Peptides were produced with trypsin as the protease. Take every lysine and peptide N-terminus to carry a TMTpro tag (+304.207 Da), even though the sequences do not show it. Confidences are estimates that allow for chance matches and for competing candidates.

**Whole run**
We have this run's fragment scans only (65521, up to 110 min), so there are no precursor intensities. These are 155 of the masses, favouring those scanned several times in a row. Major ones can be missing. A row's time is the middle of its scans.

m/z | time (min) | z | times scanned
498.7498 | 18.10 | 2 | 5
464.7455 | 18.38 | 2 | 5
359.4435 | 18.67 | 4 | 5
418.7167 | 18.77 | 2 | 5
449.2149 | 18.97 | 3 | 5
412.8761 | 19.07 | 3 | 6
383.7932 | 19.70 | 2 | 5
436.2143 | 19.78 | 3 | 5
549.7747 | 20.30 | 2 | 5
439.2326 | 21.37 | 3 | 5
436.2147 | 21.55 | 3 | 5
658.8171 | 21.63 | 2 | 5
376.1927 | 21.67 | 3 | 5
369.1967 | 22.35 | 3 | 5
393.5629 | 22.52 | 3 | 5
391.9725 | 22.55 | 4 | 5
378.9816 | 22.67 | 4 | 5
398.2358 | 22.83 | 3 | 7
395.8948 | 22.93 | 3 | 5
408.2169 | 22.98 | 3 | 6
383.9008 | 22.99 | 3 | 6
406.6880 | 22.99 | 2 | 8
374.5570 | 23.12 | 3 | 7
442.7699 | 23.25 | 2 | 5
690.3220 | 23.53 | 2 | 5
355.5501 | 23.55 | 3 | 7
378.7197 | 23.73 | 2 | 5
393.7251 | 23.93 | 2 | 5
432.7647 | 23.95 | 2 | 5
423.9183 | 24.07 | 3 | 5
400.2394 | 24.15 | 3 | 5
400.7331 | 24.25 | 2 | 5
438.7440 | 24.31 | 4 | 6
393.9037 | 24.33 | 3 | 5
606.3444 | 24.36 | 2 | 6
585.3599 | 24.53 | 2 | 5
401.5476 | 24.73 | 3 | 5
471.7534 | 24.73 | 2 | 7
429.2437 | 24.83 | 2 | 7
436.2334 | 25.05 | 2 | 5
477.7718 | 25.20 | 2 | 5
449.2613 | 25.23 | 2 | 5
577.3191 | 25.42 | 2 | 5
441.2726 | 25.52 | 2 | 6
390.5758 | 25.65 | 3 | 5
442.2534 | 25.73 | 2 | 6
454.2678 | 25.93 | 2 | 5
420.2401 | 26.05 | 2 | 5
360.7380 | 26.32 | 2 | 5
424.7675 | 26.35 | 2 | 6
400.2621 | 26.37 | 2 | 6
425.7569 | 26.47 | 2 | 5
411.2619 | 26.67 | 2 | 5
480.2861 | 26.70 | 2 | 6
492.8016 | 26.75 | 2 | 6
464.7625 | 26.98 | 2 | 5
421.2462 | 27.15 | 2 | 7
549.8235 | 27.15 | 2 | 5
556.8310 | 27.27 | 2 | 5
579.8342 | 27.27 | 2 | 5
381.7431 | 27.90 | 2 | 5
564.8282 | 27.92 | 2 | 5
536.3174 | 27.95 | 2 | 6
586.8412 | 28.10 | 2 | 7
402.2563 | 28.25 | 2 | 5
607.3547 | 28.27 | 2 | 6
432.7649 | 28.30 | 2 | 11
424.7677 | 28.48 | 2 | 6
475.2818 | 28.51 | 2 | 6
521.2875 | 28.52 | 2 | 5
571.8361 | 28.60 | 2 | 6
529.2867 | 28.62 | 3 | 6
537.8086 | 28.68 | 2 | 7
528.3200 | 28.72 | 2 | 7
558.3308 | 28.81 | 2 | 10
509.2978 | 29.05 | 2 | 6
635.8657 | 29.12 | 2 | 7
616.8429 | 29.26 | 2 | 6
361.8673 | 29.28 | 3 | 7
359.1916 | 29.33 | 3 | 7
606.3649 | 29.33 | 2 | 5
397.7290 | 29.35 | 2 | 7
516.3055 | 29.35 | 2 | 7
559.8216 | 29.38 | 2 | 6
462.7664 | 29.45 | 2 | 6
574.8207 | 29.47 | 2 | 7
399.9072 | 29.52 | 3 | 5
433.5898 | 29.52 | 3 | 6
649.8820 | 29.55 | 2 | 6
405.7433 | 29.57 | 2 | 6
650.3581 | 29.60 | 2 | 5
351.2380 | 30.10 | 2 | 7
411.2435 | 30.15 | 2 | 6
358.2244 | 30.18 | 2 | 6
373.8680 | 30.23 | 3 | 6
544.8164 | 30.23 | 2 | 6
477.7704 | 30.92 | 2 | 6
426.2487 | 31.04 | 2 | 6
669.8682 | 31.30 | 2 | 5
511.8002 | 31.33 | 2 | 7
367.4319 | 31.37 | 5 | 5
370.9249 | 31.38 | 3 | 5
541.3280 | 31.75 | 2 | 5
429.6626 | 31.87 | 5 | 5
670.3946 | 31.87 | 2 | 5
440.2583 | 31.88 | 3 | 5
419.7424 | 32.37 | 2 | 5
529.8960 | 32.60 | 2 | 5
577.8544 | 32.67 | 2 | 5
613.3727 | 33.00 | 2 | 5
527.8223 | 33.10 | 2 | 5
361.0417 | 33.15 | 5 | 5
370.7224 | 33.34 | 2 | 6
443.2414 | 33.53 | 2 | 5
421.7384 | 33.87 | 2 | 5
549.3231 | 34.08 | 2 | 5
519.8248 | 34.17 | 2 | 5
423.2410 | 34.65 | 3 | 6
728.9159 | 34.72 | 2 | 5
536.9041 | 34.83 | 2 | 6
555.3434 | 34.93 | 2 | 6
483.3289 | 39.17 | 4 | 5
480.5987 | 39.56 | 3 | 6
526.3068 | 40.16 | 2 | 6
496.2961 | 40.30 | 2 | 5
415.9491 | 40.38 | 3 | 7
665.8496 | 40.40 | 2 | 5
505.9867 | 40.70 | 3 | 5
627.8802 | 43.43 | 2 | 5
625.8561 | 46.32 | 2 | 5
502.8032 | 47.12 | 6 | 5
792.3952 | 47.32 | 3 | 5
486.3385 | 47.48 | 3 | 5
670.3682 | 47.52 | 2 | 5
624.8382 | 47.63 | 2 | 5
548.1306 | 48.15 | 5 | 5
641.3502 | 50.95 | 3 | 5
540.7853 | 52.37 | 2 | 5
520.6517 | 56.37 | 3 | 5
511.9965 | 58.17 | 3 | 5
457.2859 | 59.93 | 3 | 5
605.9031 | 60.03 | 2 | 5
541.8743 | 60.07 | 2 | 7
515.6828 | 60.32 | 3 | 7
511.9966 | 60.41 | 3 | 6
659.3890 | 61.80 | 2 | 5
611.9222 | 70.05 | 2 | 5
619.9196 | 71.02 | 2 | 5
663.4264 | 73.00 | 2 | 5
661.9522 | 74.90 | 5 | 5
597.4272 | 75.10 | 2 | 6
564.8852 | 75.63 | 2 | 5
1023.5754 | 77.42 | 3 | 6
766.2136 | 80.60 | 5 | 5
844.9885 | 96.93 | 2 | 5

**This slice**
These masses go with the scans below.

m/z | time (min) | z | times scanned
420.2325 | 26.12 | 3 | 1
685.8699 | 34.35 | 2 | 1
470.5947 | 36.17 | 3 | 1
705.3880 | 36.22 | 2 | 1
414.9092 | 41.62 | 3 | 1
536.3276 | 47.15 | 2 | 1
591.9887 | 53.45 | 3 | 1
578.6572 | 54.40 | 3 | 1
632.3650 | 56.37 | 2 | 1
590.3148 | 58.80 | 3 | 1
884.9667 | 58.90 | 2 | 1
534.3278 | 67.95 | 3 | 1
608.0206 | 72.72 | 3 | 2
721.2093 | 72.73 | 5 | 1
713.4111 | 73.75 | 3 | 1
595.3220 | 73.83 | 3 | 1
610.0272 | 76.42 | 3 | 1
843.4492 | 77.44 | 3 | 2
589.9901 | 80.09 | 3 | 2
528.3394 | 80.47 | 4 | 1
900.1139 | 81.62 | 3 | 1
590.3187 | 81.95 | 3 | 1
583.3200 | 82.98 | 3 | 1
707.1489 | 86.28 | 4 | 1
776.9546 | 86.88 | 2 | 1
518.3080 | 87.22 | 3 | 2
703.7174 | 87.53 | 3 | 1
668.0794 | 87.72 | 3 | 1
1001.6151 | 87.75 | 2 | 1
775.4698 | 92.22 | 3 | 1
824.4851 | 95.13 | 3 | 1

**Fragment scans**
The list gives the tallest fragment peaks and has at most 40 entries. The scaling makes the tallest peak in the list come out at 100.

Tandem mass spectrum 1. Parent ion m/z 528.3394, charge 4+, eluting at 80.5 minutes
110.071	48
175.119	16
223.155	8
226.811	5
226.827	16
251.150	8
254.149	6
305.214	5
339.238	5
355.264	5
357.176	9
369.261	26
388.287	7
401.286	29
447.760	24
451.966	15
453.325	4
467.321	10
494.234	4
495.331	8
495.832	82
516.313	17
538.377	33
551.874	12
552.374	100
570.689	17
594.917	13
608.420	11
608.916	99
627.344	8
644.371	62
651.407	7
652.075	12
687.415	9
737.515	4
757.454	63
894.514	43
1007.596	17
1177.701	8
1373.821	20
Candidate: KPVGILHIQDLLR
Confidence in the match: secure
Fragment ions:
110.071	48 "imm. H"
175.119	16 "y1"
223.155	8 "internal LH-CO"
226.811	5 "unassigned"
226.827	16 "unassigned"
251.150	8 "internal LH"
254.149	6 "internal PVG"
305.214	5 "whole tag"
339.238	5 "unassigned"
355.264	5 "unassigned"
357.176	9 "internal IQD"
369.261	26 "b1++"
388.287	7 "unassigned"
401.286	29 "y3"
447.760	24 "y7++"
451.966	15 "b7+++"
453.325	4 "unassigned"
467.321	10 "b3++"
494.234	4 "internal HIQD"
495.331	8 "unassigned"
495.832	82 "b4++"
516.313	17 "y4"
538.377	33 "unassigned"
551.874	12 "unassigned"
552.374	100 "b5++"
570.689	17 "b10+++"
594.917	13 "unassigned"
608.420	11 "unassigned"
608.916	99 "b6++"
627.344	8 "y5-NH3"
644.371	62 "y5"
651.407	7 "unassigned"
652.075	12 "unassigned"
687.415	9 "y12++"
737.515	4 "b1"
757.454	63 "y6"
894.514	43 "y7"
1007.596	17 "y8"
1177.701	8 "y10"
1373.821	20 "y12"

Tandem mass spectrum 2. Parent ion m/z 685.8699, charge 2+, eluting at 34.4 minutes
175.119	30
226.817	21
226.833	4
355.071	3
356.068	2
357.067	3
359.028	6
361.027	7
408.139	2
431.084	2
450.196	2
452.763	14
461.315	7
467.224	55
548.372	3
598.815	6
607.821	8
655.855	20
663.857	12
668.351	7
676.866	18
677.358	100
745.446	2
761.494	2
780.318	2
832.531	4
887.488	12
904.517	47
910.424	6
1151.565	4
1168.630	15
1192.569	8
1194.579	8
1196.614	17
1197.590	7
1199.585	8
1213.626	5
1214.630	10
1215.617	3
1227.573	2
Candidate: RLNTDYER
Confidence in the match: favoured
Fragment ions:
175.119	30 "y1"
226.817	21 "unassigned"
226.833	4 "unassigned"
355.071	3 "unassigned"
356.068	2 "unassigned"
357.067	3 "unassigned"
359.028	6 "unassigned"
361.027	7 "unassigned"
408.139	2 "internal DYE"
431.084	2 "unassigned"
450.196	2 "y3-NH3"
452.763	14 "b5++"
461.315	7 "b1"
467.224	55 "y3"
548.372	3 "unassigned"
598.815	6 "b7++"
607.821	8 "unassigned"
655.855	20 "unassigned"
663.857	12 "unassigned"
668.351	7 "unassigned"
676.866	18 "parent-H2O++"
677.358	100 "parent-NH3++"
745.446	2 "unassigned"
761.494	2 "unassigned"
780.318	2 "y6-NH3"
832.531	4 "unassigned"
887.488	12 "b5-NH3"
904.517	47 "b5"
910.424	6 "y7"
1151.565	4 "unassigned"
1168.630	15 "a7"
1192.569	8 "unassigned"
1194.579	8 "unassigned"
1196.614	17 "b7"
1197.590	7 "unassigned"
1199.585	8 "unassigned"
1213.626	5 "unassigned"
1214.630	10 "unassigned"
1215.617	3 "unassigned"
1227.573	2 "unassigned"

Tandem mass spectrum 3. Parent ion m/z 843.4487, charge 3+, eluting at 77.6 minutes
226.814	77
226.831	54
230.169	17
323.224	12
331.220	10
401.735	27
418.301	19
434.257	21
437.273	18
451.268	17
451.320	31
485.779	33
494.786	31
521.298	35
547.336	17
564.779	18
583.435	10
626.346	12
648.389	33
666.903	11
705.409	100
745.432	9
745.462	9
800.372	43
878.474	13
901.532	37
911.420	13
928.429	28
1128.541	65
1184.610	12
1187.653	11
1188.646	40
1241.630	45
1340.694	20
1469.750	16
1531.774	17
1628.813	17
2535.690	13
Candidate: EITGPVSAEVISLQHEEMVR
Confidence in the match: secure
Fragment ions:
226.814	77 "unassigned"
226.831	54 "unassigned"
230.169	17 "unassigned"
323.224	12 "unassigned"
331.220	10 "unassigned"
401.735	27 "unassigned"
418.301	19 "unassigned"
434.257	21 "b1"
437.273	18 "unassigned"
451.268	17 "unassigned"
451.320	31 "unassigned"
485.779	33 "unassigned"
494.786	31 "unassigned"
521.298	35 "unassigned"
547.336	17 "b2"
564.779	18 "y9++"
583.435	10 "unassigned"
626.346	12 "unassigned"
648.389	33 "b3"
666.903	11 "unassigned"
705.409	100 "b4"
745.432	9 "unassigned"
745.462	9 "unassigned"
800.372	43 "y6"
878.474	13 "unassigned"
901.532	37 "b6"
911.420	13 "unassigned"
928.429	28 "y7"
1128.541	65 "y9"
1184.610	12 "unassigned"
1187.653	11 "unassigned"
1188.646	40 "b9"
1241.630	45 "y10"
1340.694	20 "y11"
1469.750	16 "y12"
1531.774	17 "unassigned"
1628.813	17 "unassigned"
2535.690	13 "unassigned"

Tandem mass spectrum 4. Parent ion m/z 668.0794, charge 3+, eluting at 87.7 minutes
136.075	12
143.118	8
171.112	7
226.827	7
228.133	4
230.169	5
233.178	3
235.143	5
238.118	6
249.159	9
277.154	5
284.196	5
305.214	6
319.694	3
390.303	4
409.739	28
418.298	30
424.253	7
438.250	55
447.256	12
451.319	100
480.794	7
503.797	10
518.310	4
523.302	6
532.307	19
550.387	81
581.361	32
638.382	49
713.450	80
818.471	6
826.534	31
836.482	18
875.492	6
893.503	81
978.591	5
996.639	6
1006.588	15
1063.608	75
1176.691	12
Candidate: LYGPTGIGILYVK
Confidence in the match: secure
Fragment ions:
136.075	12 "imm. Y"
143.118	8 "internal GI-CO"
171.112	7 "internal GI"
226.827	7 "unassigned"
228.133	4 "internal GIG"
230.169	5 "unassigned"
233.178	3 "unassigned"
235.143	5 "unassigned"
238.118	6 "unassigned"
249.159	9 "internal LY-CO"
277.154	5 "internal LY"
284.196	5 "internal IGI"
305.214	6 "whole tag"
319.694	3 "unassigned"
390.303	4 "a1"
409.739	28 "unassigned"
418.298	30 "b1"
424.253	7 "unassigned"
438.250	55 "unassigned"
447.256	12 "internal GILY"
451.319	100 "y1"
480.794	7 "unassigned"
503.797	10 "unassigned"
518.310	4 "unassigned"
523.302	6 "unassigned"
532.307	19 "unassigned"
550.387	81 "y2"
581.361	32 "b2"
638.382	49 "b3"
713.450	80 "y3"
818.471	6 "b5-H2O"
826.534	31 "y4"
836.482	18 "b5"
875.492	6 "b6-H2O"
893.503	81 "b6"
978.591	5 "a7"
996.639	6 "y6"
1006.588	15 "b7"
1063.608	75 "b8"
1176.691	12 "b9"

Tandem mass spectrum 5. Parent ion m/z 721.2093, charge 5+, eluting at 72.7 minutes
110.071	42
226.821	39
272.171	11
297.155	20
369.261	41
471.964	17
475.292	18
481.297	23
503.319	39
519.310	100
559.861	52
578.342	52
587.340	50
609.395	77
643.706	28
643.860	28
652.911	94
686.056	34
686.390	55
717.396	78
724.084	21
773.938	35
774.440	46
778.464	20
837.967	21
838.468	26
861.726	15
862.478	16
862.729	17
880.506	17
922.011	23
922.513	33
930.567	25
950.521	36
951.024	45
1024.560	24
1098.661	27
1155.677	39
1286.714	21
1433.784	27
Candidate: KPGNLVSHNFGPAQIFMGPAPEKPR
Confidence in the match: secure
Fragment ions:
110.071	42 "imm. H"
226.821	39 "unassigned"
272.171	11 "y2"
297.155	20 "internal PAQ"
369.261	41 "b1++"
471.964	17 "unassigned"
475.292	18 "unassigned"
481.297	23 "b8+++"
503.319	39 "b4++"
519.310	100 "b9+++"
559.861	52 "b5++"
578.342	52 "y8++"
587.340	50 "b11+++"
609.395	77 "b6++"
643.706	28 "unassigned"
643.860	28 "y9++"
652.911	94 "b7++"
686.056	34 "b14+++"
686.390	55 "b14+++ 13C"
717.396	78 "y10++"
724.084	21 "unassigned"
773.938	35 "y11++"
774.440	46 "y11++ 13C"
778.464	20 "b9++"
837.967	21 "y12++"
838.468	26 "y12++ 13C"
861.726	15 "unassigned"
862.478	16 "unassigned"
862.729	17 "unassigned"
880.506	17 "b11++"
922.011	23 "y14++"
922.513	33 "y14++ 13C"
930.567	25 "y5"
950.521	36 "y15++"
951.024	45 "y15++ 13C"
1024.560	24 "unassigned"
1098.661	27 "y7"
1155.677	39 "y8"
1286.714	21 "y9"
1433.784	27 "y10"

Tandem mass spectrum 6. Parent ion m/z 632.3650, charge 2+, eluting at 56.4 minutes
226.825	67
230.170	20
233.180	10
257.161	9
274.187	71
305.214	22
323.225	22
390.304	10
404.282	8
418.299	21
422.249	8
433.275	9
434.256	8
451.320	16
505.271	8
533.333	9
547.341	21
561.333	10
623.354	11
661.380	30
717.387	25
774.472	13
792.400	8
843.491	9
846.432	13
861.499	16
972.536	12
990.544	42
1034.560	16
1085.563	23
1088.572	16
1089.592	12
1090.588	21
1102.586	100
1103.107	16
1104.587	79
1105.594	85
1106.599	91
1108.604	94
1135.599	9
Candidate: IENLSEVR
Confidence in the match: secure
Fragment ions:
226.825	67 "unassigned"
230.170	20 "unassigned"
233.180	10 "unassigned"
257.161	9 "y2-NH3"
274.187	71 "y2"
305.214	22 "whole tag"
323.225	22 "unassigned"
390.304	10 "a1"
404.282	8 "unassigned"
418.299	21 "b1"
422.249	8 "unassigned"
433.275	9 "unassigned"
434.256	8 "unassigned"
451.320	16 "unassigned"
505.271	8 "unassigned"
533.333	9 "unassigned"
547.341	21 "b2"
561.333	10 "unassigned"
623.354	11 "parent-H2O++"
661.380	30 "b3"
717.387	25 "y6"
774.472	13 "b4"
792.400	8 "unassigned"
843.491	9 "b5-H2O"
846.432	13 "y7"
861.499	16 "b5"
972.536	12 "b6-H2O"
990.544	42 "b6"
1034.560	16 "unassigned"
1085.563	23 "unassigned"
1088.572	16 "unassigned"
1089.592	12 "unassigned"
1090.588	21 "unassigned"
1102.586	100 "unassigned"
1103.107	16 "unassigned"
1104.587	79 "unassigned"
1105.594	85 "unassigned"
1106.599	91 "unassigned"
1108.604	94 "unassigned"
1135.599	9 "unassigned"

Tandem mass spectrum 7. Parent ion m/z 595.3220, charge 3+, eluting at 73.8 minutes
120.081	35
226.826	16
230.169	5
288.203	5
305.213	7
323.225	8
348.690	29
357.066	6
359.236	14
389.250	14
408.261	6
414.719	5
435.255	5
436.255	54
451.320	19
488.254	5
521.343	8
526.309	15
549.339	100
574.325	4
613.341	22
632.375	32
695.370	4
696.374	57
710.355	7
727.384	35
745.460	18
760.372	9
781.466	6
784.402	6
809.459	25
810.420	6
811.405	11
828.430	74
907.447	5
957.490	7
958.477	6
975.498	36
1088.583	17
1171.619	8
Candidate: MIM[Oxidation]LFTNSHTIR
Confidence in the match: secure
Fragment ions:
120.081	35 "imm. F"
226.826	16 "unassigned"
230.169	5 "unassigned"
288.203	5 "y2"
305.213	7 "whole tag"
323.225	8 "unassigned"
348.690	29 "unassigned"
357.066	6 "unassigned"
359.236	14 "unassigned"
389.250	14 "y3"
408.261	6 "a1"
414.719	5 "y7++"
435.255	5 "unassigned"
436.255	54 "b1"
451.320	19 "unassigned"
488.254	5 "y8++"
521.343	8 "a2"
526.309	15 "y4"
549.339	100 "b2"
574.325	4 "unassigned"
613.341	22 "y5"
632.375	32 "b3-CH4SO"
695.370	4 "unassigned"
696.374	57 "b3"
710.355	7 "y6-NH3"
727.384	35 "y6"
745.460	18 "b4-CH4SO"
760.372	9 "unassigned"
781.466	6 "a4"
784.402	6 "unassigned"
809.459	25 "b4"
810.420	6 "y7-H2O"
811.405	11 "y7-NH3"
828.430	74 "y7"
907.447	5 "unassigned"
957.490	7 "y8-H2O"
958.477	6 "y8-NH3"
975.498	36 "y8"
1088.583	17 "y9"
1171.619	8 "b7"

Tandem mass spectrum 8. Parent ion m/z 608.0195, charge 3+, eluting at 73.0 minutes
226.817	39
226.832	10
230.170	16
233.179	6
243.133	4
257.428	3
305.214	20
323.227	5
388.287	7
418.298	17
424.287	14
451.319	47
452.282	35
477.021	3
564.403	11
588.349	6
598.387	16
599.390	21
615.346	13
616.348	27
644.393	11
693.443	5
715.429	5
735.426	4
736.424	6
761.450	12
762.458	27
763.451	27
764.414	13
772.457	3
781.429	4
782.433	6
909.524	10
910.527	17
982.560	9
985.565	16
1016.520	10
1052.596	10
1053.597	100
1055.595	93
Candidate: LPEAGEDLELK
Confidence in the match: secure
Fragment ions:
226.817	39 "unassigned"
226.832	10 "unassigned"
230.170	16 "unassigned"
233.179	6 "unassigned"
243.133	4 "unassigned"
257.428	3 "unassigned"
305.214	20 "whole tag"
323.227	5 "unassigned"
388.287	7 "unassigned"
418.298	17 "b1"
424.287	14 "unassigned"
451.319	47 "y1"
452.282	35 "unassigned"
477.021	3 "unassigned"
564.403	11 "y2"
588.349	6 "unassigned"
598.387	16 "unassigned"
599.390	21 "unassigned"
615.346	13 "unassigned"
616.348	27 "unassigned"
644.393	11 "b3"
693.443	5 "y3"
715.429	5 "b4"
735.426	4 "unassigned"
736.424	6 "unassigned"
761.450	12 "unassigned"
762.458	27 "unassigned"
763.451	27 "unassigned"
764.414	13 "unassigned"
772.457	3 "b5"
781.429	4 "unassigned"
782.433	6 "unassigned"
909.524	10 "unassigned"
910.527	17 "unassigned"
982.560	9 "unassigned"
985.565	16 "unassigned"
1016.520	10 "b7"
1052.596	10 "unassigned"
1053.597	100 "unassigned"
1055.595	93 "unassigned"

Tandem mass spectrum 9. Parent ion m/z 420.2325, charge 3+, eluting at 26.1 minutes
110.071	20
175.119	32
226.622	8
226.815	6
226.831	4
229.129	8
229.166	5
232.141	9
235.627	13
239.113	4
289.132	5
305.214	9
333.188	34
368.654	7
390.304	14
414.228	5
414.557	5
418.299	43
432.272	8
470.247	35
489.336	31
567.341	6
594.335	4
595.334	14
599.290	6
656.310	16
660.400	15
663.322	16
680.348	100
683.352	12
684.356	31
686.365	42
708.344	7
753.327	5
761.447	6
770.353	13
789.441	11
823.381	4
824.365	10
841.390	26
Candidate: IANGEHTGR
Confidence in the match: secure
Fragment ions:
110.071	20 "imm. H"
175.119	32 "y1"
226.622	8 "y4-H2O++"
226.815	6 "unassigned"
226.831	4 "unassigned"
229.129	8 "unassigned"
229.166	5 "unassigned"
232.141	9 "y2"
235.627	13 "y4++"
239.113	4 "internal HT"
289.132	5 "unassigned"
305.214	9 "whole tag"
333.188	34 "y3"
368.654	7 "unassigned"
390.304	14 "a1"
414.228	5 "parent-H2O+++"
414.557	5 "parent-NH3+++"
418.299	43 "b1"
432.272	8 "unassigned"
470.247	35 "y4"
489.336	31 "b2"
567.341	6 "unassigned"
594.335	4 "unassigned"
595.334	14 "unassigned"
599.290	6 "y5"
656.310	16 "y6"
660.400	15 "b4"
663.322	16 "unassigned"
680.348	100 "unassigned"
683.352	12 "unassigned"
684.356	31 "unassigned"
686.365	42 "unassigned"
708.344	7 "unassigned"
753.327	5 "y7-NH3"
761.447	6 "a5"
770.353	13 "y7"
789.441	11 "b5"
823.381	4 "y8-H2O"
824.365	10 "y8-NH3"
841.390	26 "y8"

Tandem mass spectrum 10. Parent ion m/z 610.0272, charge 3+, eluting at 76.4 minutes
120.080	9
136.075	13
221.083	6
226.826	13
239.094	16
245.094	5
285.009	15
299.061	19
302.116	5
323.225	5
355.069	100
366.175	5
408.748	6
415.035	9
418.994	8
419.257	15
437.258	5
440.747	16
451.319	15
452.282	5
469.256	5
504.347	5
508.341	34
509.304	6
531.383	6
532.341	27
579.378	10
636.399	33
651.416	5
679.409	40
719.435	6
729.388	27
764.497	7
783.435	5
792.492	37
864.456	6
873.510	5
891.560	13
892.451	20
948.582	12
Candidate: NIFLVGPM[Oxidation]GAGK
Confidence in the match: secure
Fragment ions:
120.080	9 "imm. F"
136.075	13 "unassigned"
221.083	6 "unassigned"
226.826	13 "unassigned"
239.094	16 "unassigned"
245.094	5 "internal PM[Oxidation]"
285.009	15 "unassigned"
299.061	19 "unassigned"
302.116	5 "internal GPM[Oxidation]"
323.225	5 "unassigned"
355.069	100 "unassigned"
366.175	5 "unassigned"
408.748	6 "y6-CH4SO++"
415.035	9 "unassigned"
418.994	8 "unassigned"
419.257	15 "b1"
437.258	5 "y7-CH4SO++"
440.747	16 "y6++"
451.319	15 "y1"
452.282	5 "unassigned"
469.256	5 "y7++"
504.347	5 "a2"
508.341	34 "y2"
509.304	6 "unassigned"
531.383	6 "unassigned"
532.341	27 "b2"
579.378	10 "y3"
636.399	33 "y4"
651.416	5 "a3"
679.409	40 "b3"
719.435	6 "y5-CH4SO"
729.388	27 "unassigned"
764.497	7 "a4"
783.435	5 "y5"
792.492	37 "b4"
864.456	6 "unassigned"
873.510	5 "y7-CH4SO"
891.560	13 "b5"
892.451	20 "unassigned"
948.582	12 "b6"

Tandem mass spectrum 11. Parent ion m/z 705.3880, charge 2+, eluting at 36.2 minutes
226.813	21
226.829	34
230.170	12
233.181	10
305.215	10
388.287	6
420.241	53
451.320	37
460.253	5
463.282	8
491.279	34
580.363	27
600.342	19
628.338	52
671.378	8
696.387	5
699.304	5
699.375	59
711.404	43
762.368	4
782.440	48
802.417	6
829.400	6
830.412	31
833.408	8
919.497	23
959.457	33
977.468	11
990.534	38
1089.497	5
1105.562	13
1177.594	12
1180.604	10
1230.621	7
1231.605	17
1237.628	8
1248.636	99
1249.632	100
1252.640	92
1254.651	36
Candidate: DAHAMEK
Confidence in the match: secure
Fragment ions:
226.813	21 "unassigned"
226.829	34 "unassigned"
230.170	12 "unassigned"
233.181	10 "unassigned"
305.215	10 "whole tag"
388.287	6 "unassigned"
420.241	53 "b1"
451.320	37 "y1"
460.253	5 "y5++"
463.282	8 "a2"
491.279	34 "b2"
580.363	27 "y2"
600.342	19 "a3"
628.338	52 "b3"
671.378	8 "a4"
696.387	5 "parent-H2O++"
699.304	5 "unassigned"
699.375	59 "b4"
711.404	43 "y3"
762.368	4 "unassigned"
782.440	48 "y4"
802.417	6 "a5"
829.400	6 "unassigned"
830.412	31 "b5"
833.408	8 "unassigned"
919.497	23 "y5"
959.457	33 "b6"
977.468	11 "unassigned"
990.534	38 "y6"
1089.497	5 "unassigned"
1105.562	13 "unassigned"
1177.594	12 "unassigned"
1180.604	10 "unassigned"
1230.621	7 "unassigned"
1231.605	17 "unassigned"
1237.628	8 "unassigned"
1248.636	99 "unassigned"
1249.632	100 "unassigned"
1252.640	92 "unassigned"
1254.651	36 "unassigned"

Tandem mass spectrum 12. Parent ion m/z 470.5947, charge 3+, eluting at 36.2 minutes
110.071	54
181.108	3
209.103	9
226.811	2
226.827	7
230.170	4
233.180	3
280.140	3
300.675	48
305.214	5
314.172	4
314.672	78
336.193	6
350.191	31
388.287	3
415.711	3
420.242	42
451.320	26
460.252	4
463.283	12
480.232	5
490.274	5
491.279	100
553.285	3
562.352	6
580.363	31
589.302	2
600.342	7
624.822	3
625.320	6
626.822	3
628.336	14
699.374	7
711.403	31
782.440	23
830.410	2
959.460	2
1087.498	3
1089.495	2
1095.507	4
The same neutral mass as scan 11, in a different charge state and at about the same time. Recurring here: that scan's b4, b5, b6, y1, y2, y3, y4 and y5++.
Candidate: DAHAMEK
Confidence in the match: secure
Fragment ions:
110.071	54 "imm. H"
181.108	3 "internal AH-CO"
209.103	9 "internal AH"
226.811	2 "unassigned"
226.827	7 "unassigned"
230.170	4 "unassigned"
233.180	3 "unassigned"
280.140	3 "internal AHA"
300.675	48 "unassigned"
305.214	5 "whole tag"
314.172	4 "unassigned"
314.672	78 "b3++"
336.193	6 "unassigned"
350.191	31 "b4++"
388.287	3 "unassigned"
415.711	3 "b5++"
420.242	42 "b1"
451.320	26 "y1"
460.252	4 "y5++"
463.283	12 "a2"
480.232	5 "b6++"
490.274	5 "unassigned"
491.279	100 "b2"
553.285	3 "unassigned"
562.352	6 "y2-H2O"
580.363	31 "y2"
589.302	2 "unassigned"
600.342	7 "a3"
624.822	3 "unassigned"
625.320	6 "unassigned"
626.822	3 "unassigned"
628.336	14 "b3"
699.374	7 "b4"
711.403	31 "y3"
782.440	23 "y4"
830.410	2 "b5"
959.460	2 "b6"
1087.498	3 "unassigned"
1089.495	2 "unassigned"
1095.507	4 "unassigned"

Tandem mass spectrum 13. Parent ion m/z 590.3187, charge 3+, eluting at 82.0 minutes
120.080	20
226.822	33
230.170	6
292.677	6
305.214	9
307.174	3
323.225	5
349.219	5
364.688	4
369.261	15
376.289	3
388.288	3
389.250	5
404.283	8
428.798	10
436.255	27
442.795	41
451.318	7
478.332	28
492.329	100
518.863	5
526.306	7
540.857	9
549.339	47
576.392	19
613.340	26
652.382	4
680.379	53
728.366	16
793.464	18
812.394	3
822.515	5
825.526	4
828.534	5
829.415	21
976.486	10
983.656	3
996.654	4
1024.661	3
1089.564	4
Relative to scan 7, this peptide measures about 15.01 Da lighter. Shared peaks include that scan's b1, b2, y3, y4 and y5.
Candidate: MIMLFTN[Deamidated]SHTIR
Confidence in the match: secure
Fragment ions:
120.080	20 "imm. F"
226.822	33 "unassigned"
230.170	6 "unassigned"
292.677	6 "unassigned"
305.214	9 "whole tag"
307.174	3 "y5++"
323.225	5 "unassigned"
349.219	5 "unassigned"
364.688	4 "y6++"
369.261	15 "unassigned"
376.289	3 "unassigned"
388.288	3 "unassigned"
389.250	5 "y3"
404.283	8 "unassigned"
428.798	10 "unassigned"
436.255	27 "b1"
442.795	41 "unassigned"
451.318	7 "unassigned"
478.332	28 "unassigned"
492.329	100 "unassigned"
518.863	5 "unassigned"
526.306	7 "y4"
540.857	9 "unassigned"
549.339	47 "b2"
576.392	19 "unassigned"
613.340	26 "y5"
652.382	4 "a3"
680.379	53 "b3"
728.366	16 "y6"
793.464	18 "b4"
812.394	3 "y7-NH3"
822.515	5 "unassigned"
825.526	4 "unassigned"
828.534	5 "unassigned"
829.415	21 "y7"
976.486	10 "y8"
983.656	3 "unassigned"
996.654	4 "unassigned"
1024.661	3 "unassigned"
1089.564	4 "y9"

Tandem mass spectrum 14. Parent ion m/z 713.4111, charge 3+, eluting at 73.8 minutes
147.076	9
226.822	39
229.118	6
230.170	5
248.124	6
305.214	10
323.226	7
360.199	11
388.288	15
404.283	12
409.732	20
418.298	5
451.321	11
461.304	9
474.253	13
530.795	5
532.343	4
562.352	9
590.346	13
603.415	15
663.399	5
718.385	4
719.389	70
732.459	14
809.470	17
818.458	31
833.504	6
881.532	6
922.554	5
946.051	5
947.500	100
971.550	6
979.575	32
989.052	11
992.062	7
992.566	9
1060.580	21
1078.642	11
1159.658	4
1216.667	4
Candidate: VGEEVEIVGIKETQ
Confidence in the match: secure
Fragment ions:
147.076	9 "y1"
226.822	39 "unassigned"
229.118	6 "internal EV"
230.170	5 "unassigned"
248.124	6 "y2"
305.214	10 "whole tag"
323.226	7 "unassigned"
360.199	11 "unassigned"
388.288	15 "unassigned"
404.283	12 "b1"
409.732	20 "unassigned"
418.298	5 "unassigned"
451.321	11 "unassigned"
461.304	9 "b2"
474.253	13 "unassigned"
530.795	5 "unassigned"
532.343	4 "unassigned"
562.352	9 "a3"
590.346	13 "b3"
603.415	15 "internal GIK"
663.399	5 "internal KET"
718.385	4 "unassigned"
719.389	70 "b4"
732.459	14 "internal GIKE"
809.470	17 "y4"
818.458	31 "b5"
833.504	6 "unassigned"
881.532	6 "b11++"
922.554	5 "y5"
946.051	5 "b12++"
947.500	100 "b6"
971.550	6 "unassigned"
979.575	32 "y6"
989.052	11 "unassigned"
992.062	7 "unassigned"
992.566	9 "unassigned"
1060.580	21 "b7"
1078.642	11 "y7"
1159.658	4 "b8"
1216.667	4 "b9"

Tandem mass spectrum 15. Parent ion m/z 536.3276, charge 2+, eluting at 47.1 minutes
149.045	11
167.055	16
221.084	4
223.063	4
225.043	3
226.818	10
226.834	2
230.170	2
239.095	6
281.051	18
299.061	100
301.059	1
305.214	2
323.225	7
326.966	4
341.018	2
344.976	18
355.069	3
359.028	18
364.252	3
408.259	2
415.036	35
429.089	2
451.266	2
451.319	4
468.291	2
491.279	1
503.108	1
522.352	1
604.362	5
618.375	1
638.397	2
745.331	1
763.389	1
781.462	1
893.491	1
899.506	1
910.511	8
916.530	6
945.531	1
Candidate: EGLPPVR
Confidence in the match: outside chance
Fragment ions:
149.045	11 "unassigned"
167.055	16 "unassigned"
221.084	4 "unassigned"
223.063	4 "unassigned"
225.043	3 "unassigned"
226.818	10 "unassigned"
226.834	2 "unassigned"
230.170	2 "unassigned"
239.095	6 "unassigned"
281.051	18 "unassigned"
299.061	100 "unassigned"
301.059	1 "unassigned"
305.214	2 "whole tag"
323.225	7 "unassigned"
326.966	4 "unassigned"
341.018	2 "unassigned"
344.976	18 "unassigned"
355.069	3 "unassigned"
359.028	18 "unassigned"
364.252	3 "unassigned"
408.259	2 "unassigned"
415.036	35 "unassigned"
429.089	2 "unassigned"
451.266	2 "y4-NH3"
451.319	4 "unassigned"
468.291	2 "y4"
491.279	1 "b2"
503.108	1 "unassigned"
522.352	1 "unassigned"
604.362	5 "b3"
618.375	1 "unassigned"
638.397	2 "y6"
745.331	1 "unassigned"
763.389	1 "unassigned"
781.462	1 "unassigned"
893.491	1 "unassigned"
899.506	1 "unassigned"
910.511	8 "unassigned"
916.530	6 "unassigned"
945.531	1 "unassigned"

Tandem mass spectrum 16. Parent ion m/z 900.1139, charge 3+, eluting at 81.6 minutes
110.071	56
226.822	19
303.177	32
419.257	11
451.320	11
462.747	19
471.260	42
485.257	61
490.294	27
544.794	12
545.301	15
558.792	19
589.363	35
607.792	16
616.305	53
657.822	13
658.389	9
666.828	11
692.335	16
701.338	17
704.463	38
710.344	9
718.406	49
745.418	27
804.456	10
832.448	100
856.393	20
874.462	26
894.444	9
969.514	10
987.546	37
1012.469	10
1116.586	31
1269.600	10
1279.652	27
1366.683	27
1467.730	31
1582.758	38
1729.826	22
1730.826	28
Candidate: NAVENHFDTSYELESLLEQR
Confidence in the match: secure
Fragment ions:
110.071	56 "imm. H"
226.822	19 "unassigned"
303.177	32 "y2"
419.257	11 "b1"
451.320	11 "unassigned"
462.747	19 "unassigned"
471.260	42 "unassigned"
485.257	61 "b6++"
490.294	27 "b2"
544.794	12 "unassigned"
545.301	15 "y4"
558.792	19 "b7++"
589.363	35 "b3"
607.792	16 "b8-NH3++"
616.305	53 "b8++"
657.822	13 "b9-H2O++"
658.389	9 "y5"
666.828	11 "b9++"
692.335	16 "unassigned"
701.338	17 "b10-H2O++"
704.463	38 "unassigned"
710.344	9 "b10++"
718.406	49 "b4"
745.418	27 "y6"
804.456	10 "a5"
832.448	100 "b5"
856.393	20 "b12++"
874.462	26 "y7"
894.444	9 "parent-NH3+++"
969.514	10 "b6"
987.546	37 "y8"
1012.469	10 "b15-NH3++"
1116.586	31 "unassigned"
1269.600	10 "unassigned"
1279.652	27 "y10"
1366.683	27 "y11"
1467.730	31 "y12"
1582.758	38 "b11"
1729.826	22 "y14"
1730.826	28 "y14 13C"

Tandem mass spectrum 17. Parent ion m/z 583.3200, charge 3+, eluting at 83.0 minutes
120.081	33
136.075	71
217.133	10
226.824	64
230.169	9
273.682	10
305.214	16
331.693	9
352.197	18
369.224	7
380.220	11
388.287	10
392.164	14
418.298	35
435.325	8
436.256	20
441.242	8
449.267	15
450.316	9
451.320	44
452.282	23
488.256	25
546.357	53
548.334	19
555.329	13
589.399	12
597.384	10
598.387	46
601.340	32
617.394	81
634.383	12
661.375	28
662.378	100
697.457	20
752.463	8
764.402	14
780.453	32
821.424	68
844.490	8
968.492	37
Candidate: LQAYFGYLNQAR
Confidence in the match: secure
Fragment ions:
120.081	33 "imm. F"
136.075	71 "imm. Y"
217.133	10 "unassigned"
226.824	64 "unassigned"
230.169	9 "unassigned"
273.682	10 "unassigned"
305.214	16 "whole tag"
331.693	9 "unassigned"
352.197	18 "unassigned"
369.224	7 "unassigned"
380.220	11 "unassigned"
388.287	10 "unassigned"
392.164	14 "unassigned"
418.298	35 "b1"
435.325	8 "unassigned"
436.256	20 "unassigned"
441.242	8 "unassigned"
449.267	15 "unassigned"
450.316	9 "unassigned"
451.320	44 "unassigned"
452.282	23 "unassigned"
488.256	25 "y4"
546.357	53 "b2"
548.334	19 "unassigned"
555.329	13 "unassigned"
589.399	12 "a3"
597.384	10 "unassigned"
598.387	46 "unassigned"
601.340	32 "y5"
617.394	81 "b3"
634.383	12 "unassigned"
661.375	28 "unassigned"
662.378	100 "unassigned"
697.457	20 "unassigned"
752.463	8 "a4"
764.402	14 "y6"
780.453	32 "b4"
821.424	68 "y7"
844.490	8 "unassigned"
968.492	37 "y8"

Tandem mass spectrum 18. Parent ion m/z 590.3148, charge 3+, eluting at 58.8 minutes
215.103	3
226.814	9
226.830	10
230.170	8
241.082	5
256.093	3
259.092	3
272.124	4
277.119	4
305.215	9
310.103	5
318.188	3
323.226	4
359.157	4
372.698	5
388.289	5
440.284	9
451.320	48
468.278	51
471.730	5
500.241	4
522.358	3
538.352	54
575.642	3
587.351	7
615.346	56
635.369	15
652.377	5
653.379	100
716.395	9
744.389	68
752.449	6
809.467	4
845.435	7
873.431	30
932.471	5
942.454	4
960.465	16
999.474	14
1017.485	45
Candidate: YFEESGVDSK
Confidence in the match: secure
Fragment ions:
215.103	3 "internal VD"
226.814	9 "unassigned"
226.830	10 "unassigned"
230.170	8 "unassigned"
241.082	5 "internal EE-H2O"
256.093	3 "unassigned"
259.092	3 "internal EE"
272.124	4 "internal GVD"
277.119	4 "internal FE"
305.215	9 "whole tag"
310.103	5 "unassigned"
318.188	3 "y3-H2O++"
323.226	4 "unassigned"
359.157	4 "internal SGVD"
372.698	5 "unassigned"
388.289	5 "unassigned"
440.284	9 "a1"
451.320	48 "y1"
468.278	51 "b1"
471.730	5 "unassigned"
500.241	4 "unassigned"
522.358	3 "unassigned"
538.352	54 "y2"
575.642	3 "unassigned"
587.351	7 "a2"
615.346	56 "b2"
635.369	15 "y3-H2O"
652.377	5 "unassigned"
653.379	100 "y3"
716.395	9 "a3"
744.389	68 "b3"
752.449	6 "y4"
809.467	4 "y5"
845.435	7 "a4"
873.431	30 "b4"
932.471	5 "a5"
942.454	4 "b5-H2O"
960.465	16 "b5"
999.474	14 "b6-H2O"
1017.485	45 "b6"

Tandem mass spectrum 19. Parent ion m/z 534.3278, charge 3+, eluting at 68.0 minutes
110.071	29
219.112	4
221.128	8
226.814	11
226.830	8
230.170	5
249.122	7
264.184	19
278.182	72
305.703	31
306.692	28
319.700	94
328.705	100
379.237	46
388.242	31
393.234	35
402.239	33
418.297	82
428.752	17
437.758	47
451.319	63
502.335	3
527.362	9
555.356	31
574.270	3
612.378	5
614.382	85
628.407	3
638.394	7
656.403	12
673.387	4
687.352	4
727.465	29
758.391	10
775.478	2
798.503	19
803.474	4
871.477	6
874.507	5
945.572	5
Candidate: LHTFALYK
Confidence in the match: secure
Fragment ions:
110.071	29 "imm. H"
219.112	4 "internal FA"
221.128	8 "internal TF-CO"
226.814	11 "unassigned"
226.830	8 "unassigned"
230.170	5 "unassigned"
249.122	7 "internal TF"
264.184	19 "unassigned"
278.182	72 "b2++"
305.703	31 "unassigned"
306.692	28 "unassigned"
319.700	94 "b3-H2O++"
328.705	100 "b3++"
379.237	46 "unassigned"
388.242	31 "unassigned"
393.234	35 "b4-H2O++"
402.239	33 "b4++"
418.297	82 "b1"
428.752	17 "b5-H2O++"
437.758	47 "b5++"
451.319	63 "y1"
502.335	3 "unassigned"
527.362	9 "a2"
555.356	31 "b2"
574.270	3 "unassigned"
612.378	5 "unassigned"
614.382	85 "y2"
628.407	3 "a3"
638.394	7 "b3-H2O"
656.403	12 "b3"
673.387	4 "unassigned"
687.352	4 "unassigned"
727.465	29 "y3"
758.391	10 "unassigned"
775.478	2 "a4"
798.503	19 "y4"
803.474	4 "b4"
871.477	6 "unassigned"
874.507	5 "b5"
945.572	5 "y5"

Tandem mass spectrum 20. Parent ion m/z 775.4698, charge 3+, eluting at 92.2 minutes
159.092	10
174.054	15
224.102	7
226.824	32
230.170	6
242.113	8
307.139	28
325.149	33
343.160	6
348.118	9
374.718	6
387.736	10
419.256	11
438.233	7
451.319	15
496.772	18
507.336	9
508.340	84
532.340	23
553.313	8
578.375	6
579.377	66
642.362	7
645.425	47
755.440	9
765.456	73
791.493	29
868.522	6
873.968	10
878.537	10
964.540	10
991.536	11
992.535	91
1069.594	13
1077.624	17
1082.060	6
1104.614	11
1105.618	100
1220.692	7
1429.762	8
Candidate: unidentified

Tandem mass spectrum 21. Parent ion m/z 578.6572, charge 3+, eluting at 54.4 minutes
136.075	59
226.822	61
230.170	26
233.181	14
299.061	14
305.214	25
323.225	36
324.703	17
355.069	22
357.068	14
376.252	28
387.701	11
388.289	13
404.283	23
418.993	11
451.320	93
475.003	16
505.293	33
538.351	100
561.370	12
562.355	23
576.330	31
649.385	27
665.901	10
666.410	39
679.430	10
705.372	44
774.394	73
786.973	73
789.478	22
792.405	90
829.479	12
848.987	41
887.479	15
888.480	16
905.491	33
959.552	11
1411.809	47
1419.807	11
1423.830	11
Candidate: AEAESLYQSK
Confidence in the match: secure
Fragment ions:
136.075	59 "imm. Y"
226.822	61 "unassigned"
230.170	26 "unassigned"
233.181	14 "unassigned"
299.061	14 "unassigned"
305.214	25 "whole tag"
323.225	36 "unassigned"
324.703	17 "y3-H2O++"
355.069	22 "unassigned"
357.068	14 "unassigned"
376.252	28 "b1"
387.701	11 "unassigned"
388.289	13 "unassigned"
404.283	23 "unassigned"
418.993	11 "unassigned"
451.320	93 "y1"
475.003	16 "unassigned"
505.293	33 "b2"
538.351	100 "y2"
561.370	12 "unassigned"
562.355	23 "unassigned"
576.330	31 "b3"
649.385	27 "y3-NH3"
665.901	10 "unassigned"
666.410	39 "y3"
679.430	10 "unassigned"
705.372	44 "b4"
774.394	73 "b5-H2O"
786.973	73 "unassigned"
789.478	22 "unassigned"
792.405	90 "b5"
829.479	12 "y4"
848.987	41 "unassigned"
887.479	15 "b6-H2O"
888.480	16 "b6-H2O 13C"
905.491	33 "b6"
959.552	11 "unassigned"
1411.809	47 "unassigned"
1419.807	11 "unassigned"
1423.830	11 "unassigned"

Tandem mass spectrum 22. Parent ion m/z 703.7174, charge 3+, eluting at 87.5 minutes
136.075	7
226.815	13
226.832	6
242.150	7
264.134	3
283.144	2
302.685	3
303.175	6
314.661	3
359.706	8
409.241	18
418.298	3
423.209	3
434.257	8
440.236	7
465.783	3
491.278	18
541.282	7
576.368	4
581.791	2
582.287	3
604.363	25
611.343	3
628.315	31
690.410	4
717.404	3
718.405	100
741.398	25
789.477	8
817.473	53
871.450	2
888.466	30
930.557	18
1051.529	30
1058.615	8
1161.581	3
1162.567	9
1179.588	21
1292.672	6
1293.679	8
Candidate: EGLNVLQYFISTHGAR
Confidence in the match: secure
Fragment ions:
136.075	7 "imm. Y"
226.815	13 "unassigned"
226.832	6 "unassigned"
242.150	7 "internal LQ"
264.134	3 "unassigned"
283.144	2 "unassigned"
302.685	3 "unassigned"
303.175	6 "y3"
314.661	3 "y6++"
359.706	8 "unassigned"
409.241	18 "unassigned"
418.298	3 "unassigned"
423.209	3 "y4-NH3"
434.257	8 "b1"
440.236	7 "y4"
465.783	3 "unassigned"
491.278	18 "b2"
541.282	7 "y5"
576.368	4 "a3"
581.791	2 "unassigned"
582.287	3 "unassigned"
604.363	25 "b3"
611.343	3 "unassigned"
628.315	31 "y6"
690.410	4 "a4"
717.404	3 "unassigned"
718.405	100 "b4"
741.398	25 "y7"
789.477	8 "a5"
817.473	53 "b5"
871.450	2 "unassigned"
888.466	30 "y8"
930.557	18 "b6"
1051.529	30 "y9"
1058.615	8 "b7"
1161.581	3 "y10-H2O"
1162.567	9 "y10-NH3"
1179.588	21 "y10"
1292.672	6 "y11"
1293.679	8 "y11 13C"

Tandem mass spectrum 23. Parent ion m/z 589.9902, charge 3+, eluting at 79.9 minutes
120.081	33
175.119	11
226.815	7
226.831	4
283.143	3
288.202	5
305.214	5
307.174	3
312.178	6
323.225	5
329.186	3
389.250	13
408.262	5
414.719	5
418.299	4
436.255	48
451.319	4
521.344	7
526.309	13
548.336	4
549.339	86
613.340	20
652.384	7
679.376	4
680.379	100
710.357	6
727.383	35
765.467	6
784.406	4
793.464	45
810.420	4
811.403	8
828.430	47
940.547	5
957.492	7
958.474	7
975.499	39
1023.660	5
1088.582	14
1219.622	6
Relative to scan 13, the neutral mass is about 0.99 Da lighter. Shared peaks include scan 13's b1, b2, b3, b4, y3, y4, y5 and y5++. Moved by the same mass: scan 13's y6 to 727.38, y7 to 828.43, y8 to 975.50, y9 to 1088.58.
Candidate: MIMLFTNSHTIR
Confidence in the match: secure
Fragment ions:
120.081	33 "imm. F"
175.119	11 "y1"
226.815	7 "unassigned"
226.831	4 "unassigned"
283.143	3 "unassigned"
288.202	5 "y2"
305.214	5 "whole tag"
307.174	3 "y5++"
312.178	6 "unassigned"
323.225	5 "unassigned"
329.186	3 "unassigned"
389.250	13 "y3"
408.262	5 "a1"
414.719	5 "y7++"
418.299	4 "unassigned"
436.255	48 "b1"
451.319	4 "unassigned"
521.344	7 "a2"
526.309	13 "y4"
548.336	4 "unassigned"
549.339	86 "b2"
613.340	20 "y5"
652.384	7 "a3"
679.376	4 "unassigned"
680.379	100 "b3"
710.357	6 "y6-NH3"
727.383	35 "y6"
765.467	6 "a4"
784.406	4 "unassigned"
793.464	45 "b4"
810.420	4 "y7-H2O"
811.403	8 "y7-NH3"
828.430	47 "y7"
940.547	5 "unassigned"
957.492	7 "y8-H2O"
958.474	7 "y8-NH3"
975.499	39 "y8"
1023.660	5 "unassigned"
1088.582	14 "y9"
1219.622	6 "y10"

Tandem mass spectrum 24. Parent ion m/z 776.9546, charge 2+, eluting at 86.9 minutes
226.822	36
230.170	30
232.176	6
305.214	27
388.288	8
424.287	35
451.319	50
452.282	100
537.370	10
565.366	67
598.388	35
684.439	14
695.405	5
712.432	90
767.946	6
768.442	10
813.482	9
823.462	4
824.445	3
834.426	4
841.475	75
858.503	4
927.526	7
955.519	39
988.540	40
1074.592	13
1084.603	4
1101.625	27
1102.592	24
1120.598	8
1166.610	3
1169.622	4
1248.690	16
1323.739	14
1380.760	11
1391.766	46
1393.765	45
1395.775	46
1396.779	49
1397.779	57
Candidate: FLFENFK
Confidence in the match: secure
Fragment ions:
226.822	36 "unassigned"
230.170	30 "unassigned"
232.176	6 "unassigned"
305.214	27 "whole tag"
388.288	8 "unassigned"
424.287	35 "a1"
451.319	50 "y1"
452.282	100 "b1"
537.370	10 "a2"
565.366	67 "b2"
598.388	35 "y2"
684.439	14 "a3"
695.405	5 "y3-NH3"
712.432	90 "b3"
767.946	6 "parent-H2O++"
768.442	10 "parent-NH3++"
813.482	9 "a4"
823.462	4 "b4-H2O"
824.445	3 "y4-NH3"
834.426	4 "unassigned"
841.475	75 "b4"
858.503	4 "unassigned"
927.526	7 "a5"
955.519	39 "b5"
988.540	40 "y5"
1074.592	13 "a6"
1084.603	4 "y6-NH3"
1101.625	27 "y6"
1102.592	24 "b6"
1120.598	8 "unassigned"
1166.610	3 "unassigned"
1169.622	4 "unassigned"
1248.690	16 "unassigned"
1323.739	14 "unassigned"
1380.760	11 "unassigned"
1391.766	46 "unassigned"
1393.765	45 "unassigned"
1395.775	46 "unassigned"
1396.779	49 "unassigned"
1397.779	57 "unassigned"

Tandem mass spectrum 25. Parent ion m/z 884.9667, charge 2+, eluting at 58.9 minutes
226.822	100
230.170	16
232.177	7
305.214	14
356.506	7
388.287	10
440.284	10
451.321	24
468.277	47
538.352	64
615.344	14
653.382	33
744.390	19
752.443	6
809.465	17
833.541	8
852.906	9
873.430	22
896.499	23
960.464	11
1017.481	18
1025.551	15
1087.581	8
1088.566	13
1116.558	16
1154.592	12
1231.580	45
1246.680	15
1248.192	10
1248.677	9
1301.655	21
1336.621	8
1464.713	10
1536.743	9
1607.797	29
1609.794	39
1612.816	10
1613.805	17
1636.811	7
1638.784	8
The same neutral mass as scan 18, at another charge and at about the same time. Recurring here: scan 18's b4, b5, b6, y1, y2, y3, y4 and y5.
Candidate: YFEESGVDSK
Confidence in the match: secure
Fragment ions:
226.822	100 "unassigned"
230.170	16 "unassigned"
232.177	7 "unassigned"
305.214	14 "whole tag"
356.506	7 "unassigned"
388.287	10 "unassigned"
440.284	10 "a1"
451.321	24 "y1"
468.277	47 "b1"
538.352	64 "y2"
615.344	14 "b2"
653.382	33 "y3"
744.390	19 "b3"
752.443	6 "y4"
809.465	17 "y5"
833.541	8 "unassigned"
852.906	9 "unassigned"
873.430	22 "b4"
896.499	23 "y6"
960.464	11 "b5"
1017.481	18 "b6"
1025.551	15 "y7"
1087.581	8 "unassigned"
1088.566	13 "unassigned"
1116.558	16 "b7"
1154.592	12 "y8"
1231.580	45 "b8"
1246.680	15 "unassigned"
1248.192	10 "unassigned"
1248.677	9 "unassigned"
1301.655	21 "y9"
1336.621	8 "unassigned"
1464.713	10 "unassigned"
1536.743	9 "unassigned"
1607.797	29 "unassigned"
1609.794	39 "unassigned"
1612.816	10 "unassigned"
1613.805	17 "unassigned"
1636.811	7 "unassigned"
1638.784	8 "unassigned"

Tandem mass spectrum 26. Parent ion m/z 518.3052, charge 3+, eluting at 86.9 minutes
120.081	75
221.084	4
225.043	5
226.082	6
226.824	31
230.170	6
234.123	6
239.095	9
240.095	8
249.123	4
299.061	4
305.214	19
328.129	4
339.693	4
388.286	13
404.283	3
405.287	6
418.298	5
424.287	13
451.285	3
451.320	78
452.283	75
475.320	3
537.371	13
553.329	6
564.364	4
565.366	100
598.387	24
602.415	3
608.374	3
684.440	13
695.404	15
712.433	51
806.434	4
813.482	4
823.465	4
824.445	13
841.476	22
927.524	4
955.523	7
The same neutral mass as scan 24, at another charge and at about the same time. The peaks in common include scan 24's b1, b2, b3, b4, b5, y1 and y2.
Candidate: FLFENFK
Confidence in the match: secure
Fragment ions:
120.081	75 "imm. F"
221.084	4 "unassigned"
225.043	5 "unassigned"
226.082	6 "unassigned"
226.824	31 "unassigned"
230.170	6 "unassigned"
234.123	6 "unassigned"
239.095	9 "unassigned"
240.095	8 "unassigned"
249.123	4 "unassigned"
299.061	4 "unassigned"
305.214	19 "whole tag"
328.129	4 "unassigned"
339.693	4 "unassigned"
388.286	13 "unassigned"
404.283	3 "unassigned"
405.287	6 "unassigned"
418.298	5 "unassigned"
424.287	13 "a1"
451.285	3 "unassigned"
451.320	78 "y1"
452.283	75 "b1"
475.320	3 "unassigned"
537.371	13 "a2"
553.329	6 "unassigned"
564.364	4 "unassigned"
565.366	100 "b2"
598.387	24 "y2"
602.415	3 "unassigned"
608.374	3 "unassigned"
684.440	13 "a3"
695.404	15 "y3-NH3"
712.433	51 "b3"
806.434	4 "unassigned"
813.482	4 "a4"
823.465	4 "b4-H2O"
824.445	13 "y4-NH3"
841.476	22 "b4"
927.524	4 "a5"
955.523	7 "b5"

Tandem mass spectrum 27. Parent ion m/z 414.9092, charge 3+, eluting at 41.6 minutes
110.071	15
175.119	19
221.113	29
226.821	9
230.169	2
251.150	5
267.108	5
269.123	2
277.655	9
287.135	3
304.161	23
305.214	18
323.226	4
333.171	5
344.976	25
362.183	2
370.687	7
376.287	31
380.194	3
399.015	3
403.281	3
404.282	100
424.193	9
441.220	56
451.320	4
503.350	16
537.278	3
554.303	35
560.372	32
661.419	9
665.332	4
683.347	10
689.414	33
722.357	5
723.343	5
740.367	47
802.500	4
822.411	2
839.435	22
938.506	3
Candidate: VVGELHER
Confidence in the match: secure
Fragment ions:
110.071	15 "imm. H"
175.119	19 "y1"
221.113	29 "y3++"
226.821	9 "unassigned"
230.169	2 "unassigned"
251.150	5 "internal LH"
267.108	5 "internal HE"
269.123	2 "unassigned"
277.655	9 "y4++"
287.135	3 "y2-NH3"
304.161	23 "y2"
305.214	18 "whole tag"
323.226	4 "unassigned"
333.171	5 "y5-H2O++"
344.976	25 "unassigned"
362.183	2 "internal ELH-H2O"
370.687	7 "y6++"
376.287	31 "a1"
380.194	3 "internal ELH"
399.015	3 "unassigned"
403.281	3 "unassigned"
404.282	100 "b1"
424.193	9 "y3-NH3"
441.220	56 "y3"
451.320	4 "unassigned"
503.350	16 "b2"
537.278	3 "y4-NH3"
554.303	35 "y4"
560.372	32 "b3"
661.419	9 "a4"
665.332	4 "y5-H2O"
683.347	10 "y5"
689.414	33 "b4"
722.357	5 "y6-H2O"
723.343	5 "y6-NH3"
740.367	47 "y6"
802.500	4 "b5"
822.411	2 "y7-NH3"
839.435	22 "y7"
938.506	3 "unassigned"

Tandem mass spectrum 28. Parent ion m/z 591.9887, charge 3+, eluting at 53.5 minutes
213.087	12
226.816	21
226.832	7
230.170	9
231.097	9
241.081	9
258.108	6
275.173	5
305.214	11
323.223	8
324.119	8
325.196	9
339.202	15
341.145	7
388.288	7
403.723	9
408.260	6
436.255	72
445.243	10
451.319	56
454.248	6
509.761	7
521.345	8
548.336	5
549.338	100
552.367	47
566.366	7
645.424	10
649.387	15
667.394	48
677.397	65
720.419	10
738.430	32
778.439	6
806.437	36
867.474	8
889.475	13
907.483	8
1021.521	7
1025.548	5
Candidate: MIQETEADTK
Confidence in the match: secure
Fragment ions:
213.087	12 "internal ET-H2O"
226.816	21 "unassigned"
226.832	7 "unassigned"
230.170	9 "unassigned"
231.097	9 "internal ET"
241.081	9 "unassigned"
258.108	6 "internal QE"
275.173	5 "unassigned"
305.214	11 "whole tag"
323.223	8 "unassigned"
324.119	8 "unassigned"
325.196	9 "y3-H2O++"
339.202	15 "unassigned"
341.145	7 "unassigned"
388.288	7 "unassigned"
403.723	9 "unassigned"
408.260	6 "a1"
436.255	72 "b1"
445.243	10 "unassigned"
451.319	56 "y1"
454.248	6 "unassigned"
509.761	7 "unassigned"
521.345	8 "a2"
548.336	5 "unassigned"
549.338	100 "b2"
552.367	47 "y2"
566.366	7 "unassigned"
645.424	10 "unassigned"
649.387	15 "y3-H2O"
667.394	48 "y3"
677.397	65 "b3"
720.419	10 "y4-H2O"
738.430	32 "y4"
778.439	6 "a4"
806.437	36 "b4"
867.474	8 "y5"
889.475	13 "b5-H2O"
907.483	8 "b5"
1021.521	7 "unassigned"
1025.548	5 "unassigned"

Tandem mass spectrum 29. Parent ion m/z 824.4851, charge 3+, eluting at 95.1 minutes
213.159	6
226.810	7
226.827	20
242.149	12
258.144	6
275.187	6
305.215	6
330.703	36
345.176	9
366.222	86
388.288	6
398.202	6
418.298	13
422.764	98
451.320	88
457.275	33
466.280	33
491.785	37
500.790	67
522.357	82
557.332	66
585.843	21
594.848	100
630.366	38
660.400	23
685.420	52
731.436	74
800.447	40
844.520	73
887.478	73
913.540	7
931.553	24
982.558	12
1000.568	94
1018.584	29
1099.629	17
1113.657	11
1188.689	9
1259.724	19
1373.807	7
Candidate: INQALSSIGALVLSDYAK
Confidence in the match: secure
Fragment ions:
213.159	6 "internal LV"
226.810	7 "unassigned"
226.827	20 "unassigned"
242.149	12 "internal IGA"
258.144	6 "internal SIG"
275.187	6 "unassigned"
305.215	6 "whole tag"
330.703	36 "unassigned"
345.176	9 "internal SSIG"
366.222	86 "unassigned"
388.288	6 "unassigned"
398.202	6 "unassigned"
418.298	13 "b1"
422.764	98 "unassigned"
451.320	88 "y1"
457.275	33 "unassigned"
466.280	33 "unassigned"
491.785	37 "y6-H2O++"
500.790	67 "unassigned"
522.357	82 "y2"
557.332	66 "unassigned"
585.843	21 "unassigned"
594.848	100 "unassigned"
630.366	38 "unassigned"
660.400	23 "b3"
685.420	52 "y3"
731.436	74 "b4"
800.447	40 "y4"
844.520	73 "b5"
887.478	73 "y5"
913.540	7 "b6-H2O"
931.553	24 "b6"
982.558	12 "y6-H2O"
1000.568	94 "y6"
1018.584	29 "b7"
1099.629	17 "y7"
1113.657	11 "b8-H2O"
1188.689	9 "b9"
1259.724	19 "b10"
1373.807	7 "unassigned"

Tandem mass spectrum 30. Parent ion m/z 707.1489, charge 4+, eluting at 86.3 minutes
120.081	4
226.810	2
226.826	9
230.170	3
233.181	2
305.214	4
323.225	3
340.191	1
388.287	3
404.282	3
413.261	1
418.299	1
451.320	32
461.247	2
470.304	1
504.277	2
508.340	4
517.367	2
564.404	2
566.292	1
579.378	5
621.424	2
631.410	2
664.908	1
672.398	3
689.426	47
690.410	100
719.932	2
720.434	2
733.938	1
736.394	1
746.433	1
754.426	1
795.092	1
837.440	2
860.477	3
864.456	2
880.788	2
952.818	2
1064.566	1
Candidate: M[Oxidation]NIGQILEVHLGWAAHNLGK
Confidence in the match: probable
Fragment ions:
120.081	4 "unassigned"
226.810	2 "unassigned"
226.826	9 "unassigned"
230.170	3 "unassigned"
233.181	2 "unassigned"
305.214	4 "whole tag"
323.225	3 "unassigned"
340.191	1 "unassigned"
388.287	3 "unassigned"
404.282	3 "unassigned"
413.261	1 "unassigned"
418.299	1 "unassigned"
451.320	32 "y1"
461.247	2 "unassigned"
470.304	1 "unassigned"
504.277	2 "unassigned"
508.340	4 "y2"
517.367	2 "unassigned"
564.404	2 "unassigned"
566.292	1 "b2"
579.378	5 "unassigned"
621.424	2 "y3"
631.410	2 "unassigned"
664.908	1 "unassigned"
672.398	3 "b4-CH4SO"
689.426	47 "unassigned"
690.410	100 "unassigned"
719.932	2 "unassigned"
720.434	2 "unassigned"
733.938	1 "unassigned"
736.394	1 "b4"
746.433	1 "unassigned"
754.426	1 "y11++"
795.092	1 "unassigned"
837.440	2 "unassigned"
860.477	3 "unassigned"
864.456	2 "b5"
880.788	2 "unassigned"
952.818	2 "unassigned"
1064.566	1 "unassigned"

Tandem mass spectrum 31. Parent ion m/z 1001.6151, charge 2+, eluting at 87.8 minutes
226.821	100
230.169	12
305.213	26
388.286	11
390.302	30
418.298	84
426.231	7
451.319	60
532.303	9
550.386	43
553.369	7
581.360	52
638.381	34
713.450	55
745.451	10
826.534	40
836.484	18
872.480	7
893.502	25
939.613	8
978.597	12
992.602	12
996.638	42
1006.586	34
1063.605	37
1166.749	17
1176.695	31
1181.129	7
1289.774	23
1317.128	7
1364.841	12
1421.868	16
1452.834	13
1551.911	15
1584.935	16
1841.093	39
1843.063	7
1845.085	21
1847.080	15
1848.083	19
The same neutral mass as scan 4, in a different charge state and at about the same time. Shared peaks include that scan's b7, b8, b9, y1, y2, y3, y4 and y6.
Candidate: LYGPTGIGILYVK
Confidence in the match: secure
Fragment ions:
226.821	100 "unassigned"
230.169	12 "unassigned"
305.213	26 "whole tag"
388.286	11 "unassigned"
390.302	30 "a1"
418.298	84 "b1"
426.231	7 "internal PTGIG"
451.319	60 "y1"
532.303	9 "unassigned"
550.386	43 "y2"
553.369	7 "a2"
581.360	52 "b2"
638.381	34 "b3"
713.450	55 "y3"
745.451	10 "unassigned"
826.534	40 "y4"
836.484	18 "b5"
872.480	7 "unassigned"
893.502	25 "b6"
939.613	8 "y5"
978.597	12 "a7"
992.602	12 "parent-H2O++"
996.638	42 "y6"
1006.586	34 "b7"
1063.605	37 "b8"
1166.749	17 "y8"
1176.695	31 "b9"
1181.129	7 "unassigned"
1289.774	23 "b10"
1317.128	7 "unassigned"
1364.841	12 "y10"
1421.868	16 "y11"
1452.834	13 "b11"
1551.911	15 "b12"
1584.935	16 "y12"
1841.093	39 "unassigned"
1843.063	7 "unassigned"
1845.085	21 "unassigned"
1847.080	15 "unassigned"
1848.083	19 "unassigned"

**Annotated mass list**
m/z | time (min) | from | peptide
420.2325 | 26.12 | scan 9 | IANGEHTGR
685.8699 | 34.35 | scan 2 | RLNTDYER (uncertain)
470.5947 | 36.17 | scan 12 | DAHAMEK
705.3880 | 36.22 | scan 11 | DAHAMEK
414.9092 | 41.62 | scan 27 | VVGELHER
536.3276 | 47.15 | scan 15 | EGLPPVR (only a guess)
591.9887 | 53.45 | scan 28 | MIQETEADTK
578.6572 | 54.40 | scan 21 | AEAESLYQSK
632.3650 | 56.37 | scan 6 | IENLSEVR
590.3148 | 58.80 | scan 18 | YFEESGVDSK
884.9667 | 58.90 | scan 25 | YFEESGVDSK
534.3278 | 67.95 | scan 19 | LHTFALYK
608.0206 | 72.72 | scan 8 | LPEAGEDLELK
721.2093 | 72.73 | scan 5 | KPGNLVSHNFGPAQIFMGPAPEKPR
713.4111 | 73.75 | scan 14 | VGEEVEIVGIKETQ
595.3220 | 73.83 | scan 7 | MIM[Oxidation]LFTNSHTIR
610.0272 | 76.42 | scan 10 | NIFLVGPM[Oxidation]GAGK
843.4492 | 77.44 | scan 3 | EITGPVSAEVISLQHEEMVR
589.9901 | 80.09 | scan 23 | MIMLFTNSHTIR
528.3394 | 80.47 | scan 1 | KPVGILHIQDLLR
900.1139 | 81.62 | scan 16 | NAVENHFDTSYELESLLEQR
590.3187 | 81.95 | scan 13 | MIMLFTN[Deamidated]SHTIR
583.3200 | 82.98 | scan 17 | LQAYFGYLNQAR
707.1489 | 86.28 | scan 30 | M[Oxidation]NIGQILEVHLGWAAHNLGK
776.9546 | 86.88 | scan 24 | FLFENFK
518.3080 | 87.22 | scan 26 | FLFENFK
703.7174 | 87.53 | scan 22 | EGLNVLQYFISTHGAR
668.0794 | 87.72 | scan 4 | LYGPTGIGILYVK
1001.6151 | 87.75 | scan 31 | LYGPTGIGILYVK
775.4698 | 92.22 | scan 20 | no label
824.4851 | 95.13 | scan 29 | INQALSSIGALVLSDYAK